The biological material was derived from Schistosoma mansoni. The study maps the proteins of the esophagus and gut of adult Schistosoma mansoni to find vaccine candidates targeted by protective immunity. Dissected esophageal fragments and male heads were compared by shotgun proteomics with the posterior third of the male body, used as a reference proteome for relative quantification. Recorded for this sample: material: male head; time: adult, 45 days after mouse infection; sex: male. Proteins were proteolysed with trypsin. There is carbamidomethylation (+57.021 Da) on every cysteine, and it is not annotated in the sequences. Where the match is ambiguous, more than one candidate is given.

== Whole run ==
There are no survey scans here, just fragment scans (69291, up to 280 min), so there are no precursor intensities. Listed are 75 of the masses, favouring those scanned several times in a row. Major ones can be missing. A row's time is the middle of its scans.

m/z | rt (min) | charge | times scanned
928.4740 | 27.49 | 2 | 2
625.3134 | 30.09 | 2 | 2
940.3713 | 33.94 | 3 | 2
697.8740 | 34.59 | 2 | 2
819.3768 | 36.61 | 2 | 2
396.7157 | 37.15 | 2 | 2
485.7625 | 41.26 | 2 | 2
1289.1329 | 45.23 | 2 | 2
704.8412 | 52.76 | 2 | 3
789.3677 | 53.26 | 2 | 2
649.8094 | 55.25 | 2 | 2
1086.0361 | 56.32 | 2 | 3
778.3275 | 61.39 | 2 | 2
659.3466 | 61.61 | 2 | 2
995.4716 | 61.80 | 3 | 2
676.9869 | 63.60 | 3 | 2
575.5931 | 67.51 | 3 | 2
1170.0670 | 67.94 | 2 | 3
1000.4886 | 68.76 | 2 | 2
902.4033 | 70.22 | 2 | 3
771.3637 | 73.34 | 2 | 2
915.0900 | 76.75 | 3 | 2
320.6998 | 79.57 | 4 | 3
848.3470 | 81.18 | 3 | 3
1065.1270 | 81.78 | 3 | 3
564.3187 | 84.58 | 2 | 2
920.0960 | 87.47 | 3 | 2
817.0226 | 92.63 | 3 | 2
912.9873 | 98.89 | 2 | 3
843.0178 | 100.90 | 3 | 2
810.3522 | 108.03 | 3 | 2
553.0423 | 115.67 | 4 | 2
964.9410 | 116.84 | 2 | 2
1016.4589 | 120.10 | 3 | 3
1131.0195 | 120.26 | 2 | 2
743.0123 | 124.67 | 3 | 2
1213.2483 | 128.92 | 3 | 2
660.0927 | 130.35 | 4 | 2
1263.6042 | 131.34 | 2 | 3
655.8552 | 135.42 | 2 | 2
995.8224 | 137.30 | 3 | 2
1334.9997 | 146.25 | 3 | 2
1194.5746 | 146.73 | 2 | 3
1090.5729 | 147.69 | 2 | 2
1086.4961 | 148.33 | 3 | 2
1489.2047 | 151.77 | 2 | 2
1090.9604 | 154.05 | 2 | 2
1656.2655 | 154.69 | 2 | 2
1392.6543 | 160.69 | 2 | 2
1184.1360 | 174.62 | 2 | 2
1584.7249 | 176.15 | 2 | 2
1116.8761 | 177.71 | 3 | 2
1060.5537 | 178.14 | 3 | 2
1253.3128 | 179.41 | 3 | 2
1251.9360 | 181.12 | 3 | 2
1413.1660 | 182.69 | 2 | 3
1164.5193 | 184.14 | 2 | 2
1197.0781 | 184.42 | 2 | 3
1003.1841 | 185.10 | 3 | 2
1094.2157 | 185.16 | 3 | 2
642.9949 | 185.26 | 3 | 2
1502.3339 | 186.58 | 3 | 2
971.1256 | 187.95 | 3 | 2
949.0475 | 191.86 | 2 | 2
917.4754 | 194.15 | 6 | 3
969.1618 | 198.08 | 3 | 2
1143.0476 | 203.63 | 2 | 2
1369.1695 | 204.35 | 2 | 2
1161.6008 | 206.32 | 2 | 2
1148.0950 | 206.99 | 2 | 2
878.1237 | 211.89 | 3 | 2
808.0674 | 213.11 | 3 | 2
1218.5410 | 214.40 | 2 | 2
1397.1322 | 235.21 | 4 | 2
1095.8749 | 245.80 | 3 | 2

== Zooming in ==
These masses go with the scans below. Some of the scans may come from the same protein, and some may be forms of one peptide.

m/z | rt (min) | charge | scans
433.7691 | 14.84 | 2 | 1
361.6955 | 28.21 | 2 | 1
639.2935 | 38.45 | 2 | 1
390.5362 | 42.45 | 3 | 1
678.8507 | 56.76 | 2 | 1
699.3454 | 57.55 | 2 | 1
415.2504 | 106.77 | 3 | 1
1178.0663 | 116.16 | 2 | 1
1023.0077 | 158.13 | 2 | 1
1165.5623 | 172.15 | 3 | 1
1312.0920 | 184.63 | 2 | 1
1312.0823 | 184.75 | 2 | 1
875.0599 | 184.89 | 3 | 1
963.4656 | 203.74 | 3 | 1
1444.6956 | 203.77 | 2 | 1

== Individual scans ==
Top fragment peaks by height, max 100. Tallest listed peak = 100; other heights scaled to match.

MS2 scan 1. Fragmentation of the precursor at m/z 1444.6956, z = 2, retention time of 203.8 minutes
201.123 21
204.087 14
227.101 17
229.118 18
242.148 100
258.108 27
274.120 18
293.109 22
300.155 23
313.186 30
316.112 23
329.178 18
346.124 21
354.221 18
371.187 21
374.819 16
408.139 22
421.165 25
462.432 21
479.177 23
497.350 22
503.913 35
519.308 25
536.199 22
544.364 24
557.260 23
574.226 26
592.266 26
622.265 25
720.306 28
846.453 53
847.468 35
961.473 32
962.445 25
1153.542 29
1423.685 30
Explained peaks: 242.15 [b2]; 846.45 [y7]; 961.47 [y8]; 720.31 [b6]; 300.16 [internal-DAL]; 316.11 [internal-EDA]; 479.18 [internal-YEDA]; 408.14 [internal-YED]; 536.20 [internal-QYED]; 346.12 [internal-DTE]
Top hit: IQYEDALAASTTAMSNFLDTEVEQIK (low)

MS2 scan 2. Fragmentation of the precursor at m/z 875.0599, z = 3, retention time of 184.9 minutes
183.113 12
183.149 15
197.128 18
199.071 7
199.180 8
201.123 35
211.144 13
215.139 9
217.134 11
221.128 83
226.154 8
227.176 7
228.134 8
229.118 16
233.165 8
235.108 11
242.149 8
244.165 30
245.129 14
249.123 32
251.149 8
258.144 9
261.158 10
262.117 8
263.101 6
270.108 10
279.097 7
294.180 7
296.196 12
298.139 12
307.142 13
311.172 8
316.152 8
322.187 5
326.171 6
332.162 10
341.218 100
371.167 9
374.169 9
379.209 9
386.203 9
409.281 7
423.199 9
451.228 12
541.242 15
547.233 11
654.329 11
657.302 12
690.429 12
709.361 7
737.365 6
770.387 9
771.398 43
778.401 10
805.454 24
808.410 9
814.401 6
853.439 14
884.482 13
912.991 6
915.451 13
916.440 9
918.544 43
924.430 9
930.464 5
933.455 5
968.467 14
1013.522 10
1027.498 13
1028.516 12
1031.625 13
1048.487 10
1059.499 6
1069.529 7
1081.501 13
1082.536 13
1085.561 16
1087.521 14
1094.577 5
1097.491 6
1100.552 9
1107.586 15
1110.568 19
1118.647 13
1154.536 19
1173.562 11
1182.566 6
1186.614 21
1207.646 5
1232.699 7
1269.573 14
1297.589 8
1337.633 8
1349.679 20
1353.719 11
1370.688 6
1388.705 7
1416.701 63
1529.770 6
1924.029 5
Explained peaks: 541.24 [y4]; 1027.50 [y8]; 915.45 [b8-H2O]; 307.14 [y2]; 657.30 [b6]; 654.33 [y5]; 1048.49 [b9]; 770.39 [b7]; 916.44 [b8-NH3]; 1297.59 [y11-NH3]; 262.12 [y4-H2O(2+)]; 1097.49 [y9-NH3]; 933.46 [b8]
Top hit: TPQCVALYDFNAESPFELSFCK (fairly high)

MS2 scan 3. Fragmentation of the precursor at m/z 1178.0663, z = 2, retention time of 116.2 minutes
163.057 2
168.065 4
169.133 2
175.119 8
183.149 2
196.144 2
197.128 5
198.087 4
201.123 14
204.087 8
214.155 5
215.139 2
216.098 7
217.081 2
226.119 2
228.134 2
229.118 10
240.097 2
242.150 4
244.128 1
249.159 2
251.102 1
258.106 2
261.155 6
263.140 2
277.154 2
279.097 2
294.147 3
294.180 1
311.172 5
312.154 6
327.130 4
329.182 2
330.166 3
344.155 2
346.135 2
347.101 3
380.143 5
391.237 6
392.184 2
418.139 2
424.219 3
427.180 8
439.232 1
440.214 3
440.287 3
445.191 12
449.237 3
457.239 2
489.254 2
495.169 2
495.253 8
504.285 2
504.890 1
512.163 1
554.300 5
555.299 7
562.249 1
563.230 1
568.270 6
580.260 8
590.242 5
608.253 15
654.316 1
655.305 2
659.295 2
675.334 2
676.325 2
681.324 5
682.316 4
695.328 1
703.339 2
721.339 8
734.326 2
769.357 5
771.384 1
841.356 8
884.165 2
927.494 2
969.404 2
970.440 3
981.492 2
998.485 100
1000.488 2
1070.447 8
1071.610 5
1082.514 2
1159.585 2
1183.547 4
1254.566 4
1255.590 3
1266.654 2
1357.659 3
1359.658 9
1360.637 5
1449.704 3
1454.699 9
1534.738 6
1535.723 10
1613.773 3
Explained peaks: 1454.70 [y13]; 1070.45 [y9]; 495.25 [y4]; 841.36 [y7]; 261.16 [y2]; 568.27 [b5-NH3]; 312.15 [b3-NH3]; 311.17 [b3-H2O]; 681.32 [y6]; 214.16 [a2]; 769.36 [b7-H2O]; 1254.57 [y11]; 242.15 [b2]; 1183.55 [y10]; 347.10 [internal-CGE]; 970.44 [b9-NH3]; 424.22 [y3]; 440.21 [b4-NH3]; 344.16 [internal-SQQ]; 969.40 [y8]; 1266.65 [b12-H2O]; 457.24 [b4]; 329.18 [b3]; 655.31 [b6-NH3]; 675.33 [y12-H2O(2+)]; 240.10 [internal-GEA-H2O]; 418.14 [internal-CGEA]; 258.11 [internal-GEA]; 439.23 [b4-H2O]; 244.13 [y2-NH3]; 654.32 [b6-H2O]
Top hit: QLSQQSDLSLALTQCGEAYNK as its M+1 isotope (high)

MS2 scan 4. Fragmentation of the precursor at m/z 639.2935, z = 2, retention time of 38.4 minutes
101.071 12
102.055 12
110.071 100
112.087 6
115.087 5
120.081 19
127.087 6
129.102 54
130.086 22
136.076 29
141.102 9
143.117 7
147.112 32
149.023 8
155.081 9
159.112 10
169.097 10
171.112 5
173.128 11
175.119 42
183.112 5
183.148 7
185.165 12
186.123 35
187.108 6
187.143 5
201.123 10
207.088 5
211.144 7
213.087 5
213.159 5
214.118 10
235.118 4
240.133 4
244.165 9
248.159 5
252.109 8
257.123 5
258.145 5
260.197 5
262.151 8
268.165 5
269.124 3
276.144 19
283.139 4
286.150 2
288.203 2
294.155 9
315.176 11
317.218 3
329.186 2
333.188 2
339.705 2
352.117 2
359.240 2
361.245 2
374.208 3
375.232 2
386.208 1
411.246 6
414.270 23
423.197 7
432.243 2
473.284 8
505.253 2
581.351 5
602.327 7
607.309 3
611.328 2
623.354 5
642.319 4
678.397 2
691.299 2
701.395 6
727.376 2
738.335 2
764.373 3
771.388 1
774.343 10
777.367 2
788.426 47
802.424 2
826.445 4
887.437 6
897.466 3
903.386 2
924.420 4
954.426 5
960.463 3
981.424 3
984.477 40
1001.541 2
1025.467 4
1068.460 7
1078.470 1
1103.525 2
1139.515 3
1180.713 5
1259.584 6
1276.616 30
Explained peaks: 175.12 [y1]; 120.08 [immonium F]; 102.06 [immonium E]; 101.07 [immonium Q]; 262.15 [y2]; 112.09 [immonium R-NH3]; 981.42 [y8]; 738.34 [y6]; 1078.47 [y9]
Top hit: AQPDQAFEESR (fairly high)

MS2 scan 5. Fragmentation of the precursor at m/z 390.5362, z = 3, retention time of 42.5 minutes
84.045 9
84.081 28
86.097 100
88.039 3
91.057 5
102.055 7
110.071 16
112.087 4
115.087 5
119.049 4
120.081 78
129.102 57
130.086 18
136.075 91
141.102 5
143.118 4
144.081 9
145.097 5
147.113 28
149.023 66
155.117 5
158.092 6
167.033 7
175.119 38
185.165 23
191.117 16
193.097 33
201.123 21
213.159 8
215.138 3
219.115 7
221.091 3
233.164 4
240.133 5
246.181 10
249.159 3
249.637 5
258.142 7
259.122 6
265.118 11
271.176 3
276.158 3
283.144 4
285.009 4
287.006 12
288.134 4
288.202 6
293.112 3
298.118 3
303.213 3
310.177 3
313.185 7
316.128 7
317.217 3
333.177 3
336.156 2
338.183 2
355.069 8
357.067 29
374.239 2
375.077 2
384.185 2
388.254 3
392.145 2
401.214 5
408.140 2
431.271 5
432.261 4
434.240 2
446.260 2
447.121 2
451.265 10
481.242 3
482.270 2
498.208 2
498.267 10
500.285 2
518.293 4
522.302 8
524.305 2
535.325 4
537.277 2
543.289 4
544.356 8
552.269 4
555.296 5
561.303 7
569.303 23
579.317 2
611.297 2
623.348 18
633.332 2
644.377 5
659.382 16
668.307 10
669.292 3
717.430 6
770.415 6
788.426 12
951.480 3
Explained peaks: 86.10 [immonium L/I]; 136.08 [immonium Y]; 120.08 [immonium F]; 175.12 [y1]; 84.08 [immonium K-NH3]; 659.38 [y5]; 191.12 [a2]; 788.43 [y6]; 84.05 [immonium E-H2O]; 544.36 [y4]; 219.12 [b2]; 102.06 [immonium E]; 770.42 [y6-H2O]; 158.09 [y1-NH3]; 431.27 [y3]; 112.09 [immonium R-NH3]; 303.21 [y2]; 88.04 [immonium D]; 951.48 [y7]; 408.14 [internal-YED]
Top hit: AFYEDIQKR (high)

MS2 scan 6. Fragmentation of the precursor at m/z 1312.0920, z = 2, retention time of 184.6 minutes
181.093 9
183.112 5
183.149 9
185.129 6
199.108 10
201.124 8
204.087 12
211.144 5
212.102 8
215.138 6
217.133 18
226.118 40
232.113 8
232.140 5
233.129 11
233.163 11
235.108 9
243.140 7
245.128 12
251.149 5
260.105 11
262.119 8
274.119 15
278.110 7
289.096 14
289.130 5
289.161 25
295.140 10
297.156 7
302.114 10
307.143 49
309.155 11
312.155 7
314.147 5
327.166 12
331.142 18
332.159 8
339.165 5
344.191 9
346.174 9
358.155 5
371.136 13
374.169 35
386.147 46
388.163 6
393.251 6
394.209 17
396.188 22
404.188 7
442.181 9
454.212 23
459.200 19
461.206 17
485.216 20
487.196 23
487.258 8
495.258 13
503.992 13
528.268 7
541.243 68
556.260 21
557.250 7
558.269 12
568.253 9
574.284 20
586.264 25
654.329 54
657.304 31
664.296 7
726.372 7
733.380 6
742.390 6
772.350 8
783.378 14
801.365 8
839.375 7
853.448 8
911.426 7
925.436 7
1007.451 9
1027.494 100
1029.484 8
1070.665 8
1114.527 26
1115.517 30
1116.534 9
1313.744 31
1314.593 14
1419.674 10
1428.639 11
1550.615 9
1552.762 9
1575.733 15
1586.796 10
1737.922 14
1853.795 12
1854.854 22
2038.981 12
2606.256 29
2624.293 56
The same neutral mass as scan 2, in a different charge state and at about the same time. The peaks in common include that scan's b6, y2, y4, y5 and y8.
Explained peaks: 1027.49 [y8]; 541.24 [y4]; 654.33 [y5]; 307.14 [y2]; 386.15 [internal-PQC]; 374.17 [internal-PFE]; 657.30 [b6]; 1114.53 [y9]; 586.26 [b5]; 454.21 [y3]; 487.20 [b4]; 574.28 [internal-PFELS]; 485.22 [internal-PQCV]; 459.20 [a4]; 331.14 [internal-CVA]; 461.21 [internal-ESPF]; 1575.73 [y13]; 1314.59 [y11]; 783.38 [y6]; 558.27 [a5]; 327.17 [b3]; 1853.80 [y15]; 1428.64 [y12]; 309.16 [b3-H2O]; 199.11 [b2]; 568.25 [b5-H2O]; 487.26 [internal-PFEL]; 332.16 [internal-SPF]; 388.16 [internal-QCV]; 314.15 [internal-SPF-H2O]
Top hit: TPQCVALYDFNAESPFELSFCK (high)

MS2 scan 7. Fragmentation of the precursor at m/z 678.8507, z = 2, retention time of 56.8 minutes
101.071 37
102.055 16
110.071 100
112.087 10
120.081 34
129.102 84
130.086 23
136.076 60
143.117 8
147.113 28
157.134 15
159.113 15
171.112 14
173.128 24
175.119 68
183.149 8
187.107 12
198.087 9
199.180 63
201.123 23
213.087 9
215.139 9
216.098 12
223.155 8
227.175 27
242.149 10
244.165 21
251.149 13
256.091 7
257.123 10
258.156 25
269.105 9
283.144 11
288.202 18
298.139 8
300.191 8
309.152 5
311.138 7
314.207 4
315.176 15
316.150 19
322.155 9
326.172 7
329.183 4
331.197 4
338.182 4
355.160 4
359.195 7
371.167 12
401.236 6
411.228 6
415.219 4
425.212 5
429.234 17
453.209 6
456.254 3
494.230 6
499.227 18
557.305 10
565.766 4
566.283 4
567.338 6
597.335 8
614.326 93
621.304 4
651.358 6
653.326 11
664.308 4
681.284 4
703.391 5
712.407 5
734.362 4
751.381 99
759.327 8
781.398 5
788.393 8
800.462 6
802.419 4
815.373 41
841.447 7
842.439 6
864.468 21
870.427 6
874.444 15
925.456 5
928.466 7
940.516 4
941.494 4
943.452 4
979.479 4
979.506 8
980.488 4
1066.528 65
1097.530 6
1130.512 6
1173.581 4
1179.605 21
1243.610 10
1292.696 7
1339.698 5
Explained peaks: 110.07 [immonium H]; 751.38 [y7-CH4SO]; 614.33 [y6-CH4SO]; 175.12 [y1]; 1066.53 [y10-CH4SO]; 199.18 [a2]; 227.18 [b2]; 258.16 [y2-CH4SO]; 1179.61 [y11-CH4SO]; 864.47 [y8-CH4SO]; 316.15 [internal-LSD]; 429.23 [b4]; 102.06 [immonium E]; 557.31 [y5-CH4SO]; 112.09 [immonium R-NH3]; 1243.61 [y11]; 322.16 [y2]; 298.14 [internal-LSD-H2O]; 928.47 [y8]; 401.24 [a4]; 453.21 [internal-SDLH]; 411.23 [b4-H2O]; 565.77 [y10(2+)]; 621.30 [y5]; 314.21 [b3]
Top hit: ILSDLHGGLEM(+15.99)R (high)

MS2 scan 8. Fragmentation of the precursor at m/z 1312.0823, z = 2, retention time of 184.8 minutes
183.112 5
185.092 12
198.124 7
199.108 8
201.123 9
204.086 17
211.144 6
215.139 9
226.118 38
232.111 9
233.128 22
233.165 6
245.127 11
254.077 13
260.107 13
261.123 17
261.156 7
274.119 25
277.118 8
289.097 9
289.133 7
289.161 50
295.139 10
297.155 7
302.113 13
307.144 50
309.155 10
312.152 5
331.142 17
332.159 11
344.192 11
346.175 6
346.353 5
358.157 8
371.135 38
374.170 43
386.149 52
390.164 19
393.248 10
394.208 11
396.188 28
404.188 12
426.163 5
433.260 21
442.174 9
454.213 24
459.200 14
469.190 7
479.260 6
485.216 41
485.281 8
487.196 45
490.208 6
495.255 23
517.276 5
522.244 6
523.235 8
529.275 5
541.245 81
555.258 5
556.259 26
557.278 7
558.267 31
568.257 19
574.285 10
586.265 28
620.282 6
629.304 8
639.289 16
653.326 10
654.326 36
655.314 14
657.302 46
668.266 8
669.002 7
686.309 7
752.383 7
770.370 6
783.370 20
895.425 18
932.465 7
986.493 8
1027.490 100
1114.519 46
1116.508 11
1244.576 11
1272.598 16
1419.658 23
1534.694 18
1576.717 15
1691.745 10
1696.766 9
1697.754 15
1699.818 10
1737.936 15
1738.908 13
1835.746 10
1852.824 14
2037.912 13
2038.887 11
Same neutral mass as scan 2, in a different charge state and at about the same time. Shared peaks include that scan's b6, y2, y4, y5 and y8.
Explained peaks: 1027.49 [y8]; 541.25 [y4]; 386.15 [internal-PQC]; 307.14 [y2]; 1114.52 [y9]; 657.30 [b6]; 487.20 [b4]; 374.17 [internal-PFE]; 485.22 [internal-PQCV]; 654.33 [y5]; 558.27 [a5]; 586.27 [b5]; 454.21 [y3]; 783.37 [y6]; 568.26 [b5-H2O]; 331.14 [internal-CVA]; 639.29 [b6-H2O]; 459.20 [a4]; 2037.91 [y17]; 332.16 [internal-SPF]; 309.16 [b3-H2O]; 574.29 [internal-PFELS]; 629.30 [a6]; 523.24 [y4-H2O]; 199.11 [b2]; 752.38 [b7-H2O]; 289.13 [y2-H2O]; 469.19 [b4-H2O]; 426.16 [internal-YDF]
Top hit: TPQCVALYDFNAESPFELSFCK (fairly high)

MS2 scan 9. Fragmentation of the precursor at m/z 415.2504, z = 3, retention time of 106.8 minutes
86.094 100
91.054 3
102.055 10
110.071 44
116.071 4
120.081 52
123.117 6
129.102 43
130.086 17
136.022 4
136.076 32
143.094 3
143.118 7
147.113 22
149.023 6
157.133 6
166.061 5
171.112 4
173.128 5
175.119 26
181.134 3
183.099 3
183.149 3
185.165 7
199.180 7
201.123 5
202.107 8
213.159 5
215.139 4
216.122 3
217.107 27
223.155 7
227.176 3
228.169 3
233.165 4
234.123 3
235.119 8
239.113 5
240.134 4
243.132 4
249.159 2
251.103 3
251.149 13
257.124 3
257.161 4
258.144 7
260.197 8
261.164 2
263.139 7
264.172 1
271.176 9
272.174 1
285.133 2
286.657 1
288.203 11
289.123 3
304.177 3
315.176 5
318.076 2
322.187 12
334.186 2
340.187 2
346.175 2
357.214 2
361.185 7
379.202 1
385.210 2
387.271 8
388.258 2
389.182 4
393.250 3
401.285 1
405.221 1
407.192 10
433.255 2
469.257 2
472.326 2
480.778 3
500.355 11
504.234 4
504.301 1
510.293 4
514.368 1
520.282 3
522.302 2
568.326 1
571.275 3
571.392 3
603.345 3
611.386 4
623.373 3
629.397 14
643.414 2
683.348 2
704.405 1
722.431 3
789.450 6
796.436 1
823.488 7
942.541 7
Explained peaks: 110.07 [immonium H]; 129.10 [y1-H2O]; 136.08 [immonium Y]; 147.11 [y1]; 130.09 [y1-NH3]; 322.19 [internal-ALH]; 260.20 [y2]; 942.54 [y8-H2O]; 143.12 [a2]; 823.49 [y7]; 510.29 [y4]; 171.11 [b2]; 480.78 [y8(2+)]; 623.37 [y5]; 522.30 [b5]
Top hit: VALHTVLSYLK (high)

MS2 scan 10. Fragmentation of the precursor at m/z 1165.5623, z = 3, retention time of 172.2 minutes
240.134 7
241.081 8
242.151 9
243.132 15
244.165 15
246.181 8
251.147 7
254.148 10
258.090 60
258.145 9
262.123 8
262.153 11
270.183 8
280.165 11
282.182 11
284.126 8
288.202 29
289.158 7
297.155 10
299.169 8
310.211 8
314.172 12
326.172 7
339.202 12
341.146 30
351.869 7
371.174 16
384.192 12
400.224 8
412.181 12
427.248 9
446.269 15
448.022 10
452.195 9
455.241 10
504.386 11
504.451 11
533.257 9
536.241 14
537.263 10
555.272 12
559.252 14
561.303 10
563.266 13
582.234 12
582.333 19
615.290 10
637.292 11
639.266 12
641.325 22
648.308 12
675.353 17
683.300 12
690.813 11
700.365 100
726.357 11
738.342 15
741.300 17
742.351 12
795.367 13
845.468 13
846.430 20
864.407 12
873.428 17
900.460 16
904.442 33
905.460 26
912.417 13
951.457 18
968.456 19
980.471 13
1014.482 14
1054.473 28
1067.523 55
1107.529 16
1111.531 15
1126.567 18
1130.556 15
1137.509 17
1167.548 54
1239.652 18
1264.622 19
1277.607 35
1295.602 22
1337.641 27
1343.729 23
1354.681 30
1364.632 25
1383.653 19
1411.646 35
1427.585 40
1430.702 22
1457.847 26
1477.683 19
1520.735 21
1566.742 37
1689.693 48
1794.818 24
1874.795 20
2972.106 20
Explained peaks: 700.37 [y7]; 1067.52 [y10]; 1167.55 [b10]; 1566.74 [b14]; 1277.61 [b11-H2O]; 904.44 [y9]; 341.15 [internal-PNE]; 1054.47 [b9]; 1337.64 [y25-H2O(2+)]; 1364.63 [b12-H2O]; 1295.60 [b11]; 1477.68 [b13-H2O]; 371.17 [internal-PCI]; 559.25 [internal-PCIST]; 314.17 [b3]; 648.31 [b11(2+)]; 412.18 [internal-PNEA]; 683.30 [b12-NH3(2+)]; 427.25 [b4]; 258.15 [internal-TGV]; 240.13 [internal-TGV-H2O]
Top hit: ALELCSEHNIQSIAFPCISTGVYGFPNEAAAK (fairly high)

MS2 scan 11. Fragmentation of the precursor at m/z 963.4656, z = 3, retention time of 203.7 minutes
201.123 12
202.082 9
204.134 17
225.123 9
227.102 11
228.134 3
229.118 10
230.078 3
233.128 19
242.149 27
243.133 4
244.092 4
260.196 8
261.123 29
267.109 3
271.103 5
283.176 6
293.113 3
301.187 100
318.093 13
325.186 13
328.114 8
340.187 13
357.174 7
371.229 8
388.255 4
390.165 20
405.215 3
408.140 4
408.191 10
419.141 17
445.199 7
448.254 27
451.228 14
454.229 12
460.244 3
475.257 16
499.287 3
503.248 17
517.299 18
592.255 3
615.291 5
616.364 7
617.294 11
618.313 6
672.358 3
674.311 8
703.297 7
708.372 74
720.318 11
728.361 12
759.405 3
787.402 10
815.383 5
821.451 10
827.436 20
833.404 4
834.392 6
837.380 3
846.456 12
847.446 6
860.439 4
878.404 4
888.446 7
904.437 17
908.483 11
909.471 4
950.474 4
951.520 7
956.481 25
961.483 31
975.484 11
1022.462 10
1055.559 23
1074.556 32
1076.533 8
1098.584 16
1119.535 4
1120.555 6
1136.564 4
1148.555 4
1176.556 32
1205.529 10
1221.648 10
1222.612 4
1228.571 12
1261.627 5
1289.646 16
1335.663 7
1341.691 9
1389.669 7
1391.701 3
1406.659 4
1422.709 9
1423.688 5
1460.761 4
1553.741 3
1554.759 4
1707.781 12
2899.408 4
Explained peaks: 1074.56 [y9]; 961.48 [y8]; 242.15 [b2]; 517.30 [y4]; 904.44 [b8]; 846.46 [y7]; 975.48 [b9]; 720.32 [b6]; 1221.65 [y10]; 1422.71 [y12]; 225.12 [b2-NH3]; 371.23 [y3-NH3]; 260.20 [y2]; 1076.53 [y20-NH3(2+)]; 616.36 [y5]; 703.30 [b6-NH3]; 357.17 [internal-VEQ]; 1120.56 [y21(2+)]; 815.38 [b7-H2O]; 833.40 [b7]; 388.26 [y3]; 408.14 [internal-YED]; 499.29 [y4-H2O]; 405.22 [b3]
Top hit: IQYEDALAASTTAMSNFLDTEVEQIK (high)

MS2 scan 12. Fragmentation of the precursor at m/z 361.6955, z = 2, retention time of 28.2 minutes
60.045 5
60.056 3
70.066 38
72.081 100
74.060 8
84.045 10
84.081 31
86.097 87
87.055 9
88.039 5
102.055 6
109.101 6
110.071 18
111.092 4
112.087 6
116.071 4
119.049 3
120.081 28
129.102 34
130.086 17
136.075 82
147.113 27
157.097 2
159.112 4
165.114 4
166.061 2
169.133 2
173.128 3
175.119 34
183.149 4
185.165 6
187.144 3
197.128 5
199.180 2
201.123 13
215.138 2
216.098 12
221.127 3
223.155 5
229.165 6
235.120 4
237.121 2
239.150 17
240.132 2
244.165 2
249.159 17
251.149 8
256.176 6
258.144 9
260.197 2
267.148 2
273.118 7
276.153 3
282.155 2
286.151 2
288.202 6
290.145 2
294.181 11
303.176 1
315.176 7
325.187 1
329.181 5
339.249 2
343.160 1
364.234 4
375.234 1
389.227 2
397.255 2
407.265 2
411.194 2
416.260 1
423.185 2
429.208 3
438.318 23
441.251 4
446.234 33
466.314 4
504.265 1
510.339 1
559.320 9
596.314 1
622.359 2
Explained peaks: none made
Top hit: not identified

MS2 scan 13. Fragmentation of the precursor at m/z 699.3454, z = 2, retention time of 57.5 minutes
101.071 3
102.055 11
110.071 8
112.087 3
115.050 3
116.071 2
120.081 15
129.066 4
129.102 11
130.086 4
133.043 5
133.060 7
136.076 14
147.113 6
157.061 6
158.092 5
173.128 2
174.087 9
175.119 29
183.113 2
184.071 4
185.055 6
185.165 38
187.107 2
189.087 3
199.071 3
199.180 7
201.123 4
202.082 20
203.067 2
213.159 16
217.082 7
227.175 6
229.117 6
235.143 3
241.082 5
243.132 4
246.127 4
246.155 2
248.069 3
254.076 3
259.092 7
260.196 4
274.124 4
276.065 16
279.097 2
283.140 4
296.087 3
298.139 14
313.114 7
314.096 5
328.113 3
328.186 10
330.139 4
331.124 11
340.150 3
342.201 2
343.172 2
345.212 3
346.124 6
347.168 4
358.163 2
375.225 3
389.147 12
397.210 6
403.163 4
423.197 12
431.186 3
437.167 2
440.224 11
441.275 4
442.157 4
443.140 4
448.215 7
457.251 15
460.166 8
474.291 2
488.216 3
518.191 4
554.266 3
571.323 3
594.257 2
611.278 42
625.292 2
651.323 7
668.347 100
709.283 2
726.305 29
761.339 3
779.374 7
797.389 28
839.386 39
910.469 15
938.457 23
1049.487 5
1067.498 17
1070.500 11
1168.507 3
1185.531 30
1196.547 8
Explained peaks: 668.35 [y6]; 185.17 [a2]; 1185.53 [y10]; 175.12 [y1]; 797.39 [y7]; 213.16 [b2]; 457.25 [y4]; 910.47 [y8]; 389.15 [internal-IDC]; 423.20 [internal-PNPN]; 102.06 [immonium E]; 1070.50 [y9]; 440.22 [y4-NH3]; 328.19 [b3]; 651.32 [y6-NH3]; 779.37 [y7-H2O]; 158.09 [y1-NH3]; 133.04 [immonium C(cam)]; 518.19 [internal-DCLE]; 403.16 [internal-CLE]; 283.14 [internal-PNA]; 488.22 [b4]; 1168.51 [y10-NH3]; 554.27 [y5-NH3]; 112.09 [immonium R-NH3]; 246.16 [y2]; 343.17 [y3-NH3]
Top hit: VIDCLEPNPNAR (high)
Probable co-eluting peptide: NSEEVIDYTGDR (2+, m/z 699.31): 202.08 [b2]; 331.12 [b3]; 347.17 [y3]; 448.22 [y4]; 460.17 [b4]; 611.28 [y5]; 726.31 [y6]; 839.39 [y7]; 938.46 [y8]; 1067.50 [y9]; 1196.55 [y10]

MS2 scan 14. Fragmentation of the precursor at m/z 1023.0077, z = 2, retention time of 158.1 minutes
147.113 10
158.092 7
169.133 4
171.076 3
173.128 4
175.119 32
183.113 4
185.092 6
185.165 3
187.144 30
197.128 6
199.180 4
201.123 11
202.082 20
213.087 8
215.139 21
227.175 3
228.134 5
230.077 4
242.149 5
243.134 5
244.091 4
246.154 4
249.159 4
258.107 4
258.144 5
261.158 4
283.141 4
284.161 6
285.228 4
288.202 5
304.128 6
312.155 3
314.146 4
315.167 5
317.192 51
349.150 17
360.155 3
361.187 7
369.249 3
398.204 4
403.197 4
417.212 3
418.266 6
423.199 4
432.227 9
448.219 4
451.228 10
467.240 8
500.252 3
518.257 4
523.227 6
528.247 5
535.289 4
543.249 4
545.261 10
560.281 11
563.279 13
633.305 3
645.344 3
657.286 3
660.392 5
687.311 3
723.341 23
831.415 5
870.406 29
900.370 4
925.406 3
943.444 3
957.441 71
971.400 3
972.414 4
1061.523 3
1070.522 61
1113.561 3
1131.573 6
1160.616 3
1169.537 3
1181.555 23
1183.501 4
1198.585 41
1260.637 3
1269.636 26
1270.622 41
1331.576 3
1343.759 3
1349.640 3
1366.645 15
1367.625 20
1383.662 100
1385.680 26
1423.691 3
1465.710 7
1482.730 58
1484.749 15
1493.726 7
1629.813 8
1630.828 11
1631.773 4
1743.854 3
Explained peaks: 1383.66 [y12]; 957.44 [y8]; 1070.52 [y9]; 1482.73 [y13]; 317.19 [y3]; 1198.59 [y10]; 175.12 [y1]; 187.14 [a2]; 870.41 [y7]; 1269.64 [y11]; 723.34 [y6]; 1181.56 [y10-NH3]; 215.14 [b2]; 202.08 [internal-SN]; 349.15 [internal-SNF]; 1366.65 [y12-NH3]; 563.28 [b5]; 201.12 [internal-LS]; 560.28 [y5]; 1630.83 [y14 iso1]; 545.26 [b5-H2O]; 432.23 [y4]; 1629.81 [y14]; 1465.71 [y13-NH3]; 158.09 [y1-NH3]; 361.19 [internal-NFV]; 197.13 [b2-H2O]; 284.16 [b3-H2O]; 242.15 [internal-QL]; 315.17 [internal-LSN]; 314.15 [internal-NAQ]; 183.11 [internal-LS-H2O]; 244.09 [internal-QD]; 258.11 [internal-DAA]; 535.29 [a5]; 246.15 [y2]; 398.20 [b4-H2O]; 173.13 [internal-LS-CO]; 448.22 [internal-SNFV]; 543.25 [y5-NH3]; 1743.85 [y15]
Top hit: TLSNFVNAQLSFYQDAAR (high)

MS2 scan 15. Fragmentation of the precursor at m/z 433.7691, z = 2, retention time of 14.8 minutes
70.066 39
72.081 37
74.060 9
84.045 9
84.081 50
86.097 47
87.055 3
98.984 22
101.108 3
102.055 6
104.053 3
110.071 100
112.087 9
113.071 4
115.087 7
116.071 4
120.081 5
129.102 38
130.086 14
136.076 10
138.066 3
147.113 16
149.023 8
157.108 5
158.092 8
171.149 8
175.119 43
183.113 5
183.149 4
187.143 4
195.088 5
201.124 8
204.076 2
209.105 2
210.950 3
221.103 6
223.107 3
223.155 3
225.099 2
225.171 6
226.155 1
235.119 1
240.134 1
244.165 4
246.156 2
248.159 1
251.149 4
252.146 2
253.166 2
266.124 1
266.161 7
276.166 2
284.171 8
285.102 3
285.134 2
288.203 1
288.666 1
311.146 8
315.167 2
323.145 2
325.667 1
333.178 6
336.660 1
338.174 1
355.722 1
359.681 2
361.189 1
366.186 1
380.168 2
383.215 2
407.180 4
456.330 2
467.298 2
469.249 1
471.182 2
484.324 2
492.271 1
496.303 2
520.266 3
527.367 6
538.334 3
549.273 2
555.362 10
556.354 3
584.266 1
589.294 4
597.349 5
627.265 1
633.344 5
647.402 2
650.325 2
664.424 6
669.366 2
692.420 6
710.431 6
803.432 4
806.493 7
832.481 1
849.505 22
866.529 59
Explained peaks: 110.07 [immonium H]; 866.53 [precursor]; 86.10 [immonium L/I]; 175.12 [y1]; 555.36 [b5]; 112.09 [immonium R-NH3]; 74.06 [immonium T]; 158.09 [y1-NH3]; 664.42 [a6]; 692.42 [b6]; 710.43 [y6]; 527.37 [a5]; 157.11 [y1-H2O]; 597.35 [y5]; 538.33 [b5-NH3]; 496.30 [y4]; 484.32 [b4]; 383.22 [y3]; 456.33 [a4]; 253.17 [b2-NH3]; 467.30 [b4-NH3]; 355.72 [y6(2+)]; 366.19 [y3-NH3]
Top hit: RLTLAHR (high)

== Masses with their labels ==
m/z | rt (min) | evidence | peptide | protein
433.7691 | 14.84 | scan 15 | RLTLAHR | Sh3-containing grb2-like protein 1 (Endophilin II) (A0A3Q0KKB5)
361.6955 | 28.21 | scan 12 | unknown | -
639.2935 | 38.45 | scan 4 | AQPDQAFEESR | Sh3-containing grb2-like protein 1 (Endophilin II) (A0A3Q0KKB5)
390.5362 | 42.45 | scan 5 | AFYEDIQKR | Sh3-containing grb2-like protein 1 (Endophilin II) (A0A3Q0KKB5)
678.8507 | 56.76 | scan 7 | ILSDLHGGLEM(+15.99)R | Sh3-containing grb2-like protein 1 (Endophilin II) (A0A3Q0KKB5)
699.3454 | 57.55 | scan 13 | VIDCLEPNPNAR | Sh3-containing grb2-like protein 1 (Endophilin II) (A0A3Q0KKB5)
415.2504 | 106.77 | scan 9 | VALHTVLSYLK | Macro domain-containing protein (G4V946)
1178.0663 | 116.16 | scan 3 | QLSQQSDLSLALTQCGEAYNK as its M+1 isotope | Sh3-containing grb2-like protein 1 (Endophilin II) (A0A3Q0KKB5)
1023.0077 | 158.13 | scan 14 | TLSNFVNAQLSFYQDAAR | Sh3-containing grb2-like protein 1 (Endophilin II) (A0A3Q0KKB5)
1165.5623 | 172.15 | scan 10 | ALELCSEHNIQSIAFPCISTGVYGFPNEAAAK | Macro domain-containing protein (G4V946)
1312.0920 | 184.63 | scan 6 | TPQCVALYDFNAESPFELSFCK | Sh3-containing grb2-like protein 1 (Endophilin II) (A0A3Q0KKB5)
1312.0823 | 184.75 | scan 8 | TPQCVALYDFNAESPFELSFCK | Sh3-containing grb2-like protein 1 (Endophilin II) (A0A3Q0KKB5)
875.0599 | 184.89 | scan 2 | TPQCVALYDFNAESPFELSFCK | Sh3-containing grb2-like protein 1 (Endophilin II) (A0A3Q0KKB5)
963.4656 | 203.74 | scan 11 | IQYEDALAASTTAMSNFLDTEVEQIK | Sh3-containing grb2-like protein 1 (Endophilin II) (A0A3Q0KKB5)
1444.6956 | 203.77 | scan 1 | IQYEDALAASTTAMSNFLDTEVEQIK (uncertain) | Sh3-containing grb2-like protein 1 (Endophilin II) (A0A3Q0KKB5), if the peptide is right

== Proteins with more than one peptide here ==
- Scans 2, 3, 4, 5, 6, 7, 8, 11, 13, 14 and 15: 9 peptides of Sh3-containing grb2-like protein 1 (Endophilin II) (A0A3Q0KKB5). These scans cover residues 45-65, 103-123, 165-171, 180-246 and 294-315 of its 353 residues. Scan 1 may belong here too.
- Scans 9 and 10: 2 peptides of Macro domain-containing protein (G4V946). These scans cover residues 119-161 of its 194 residues.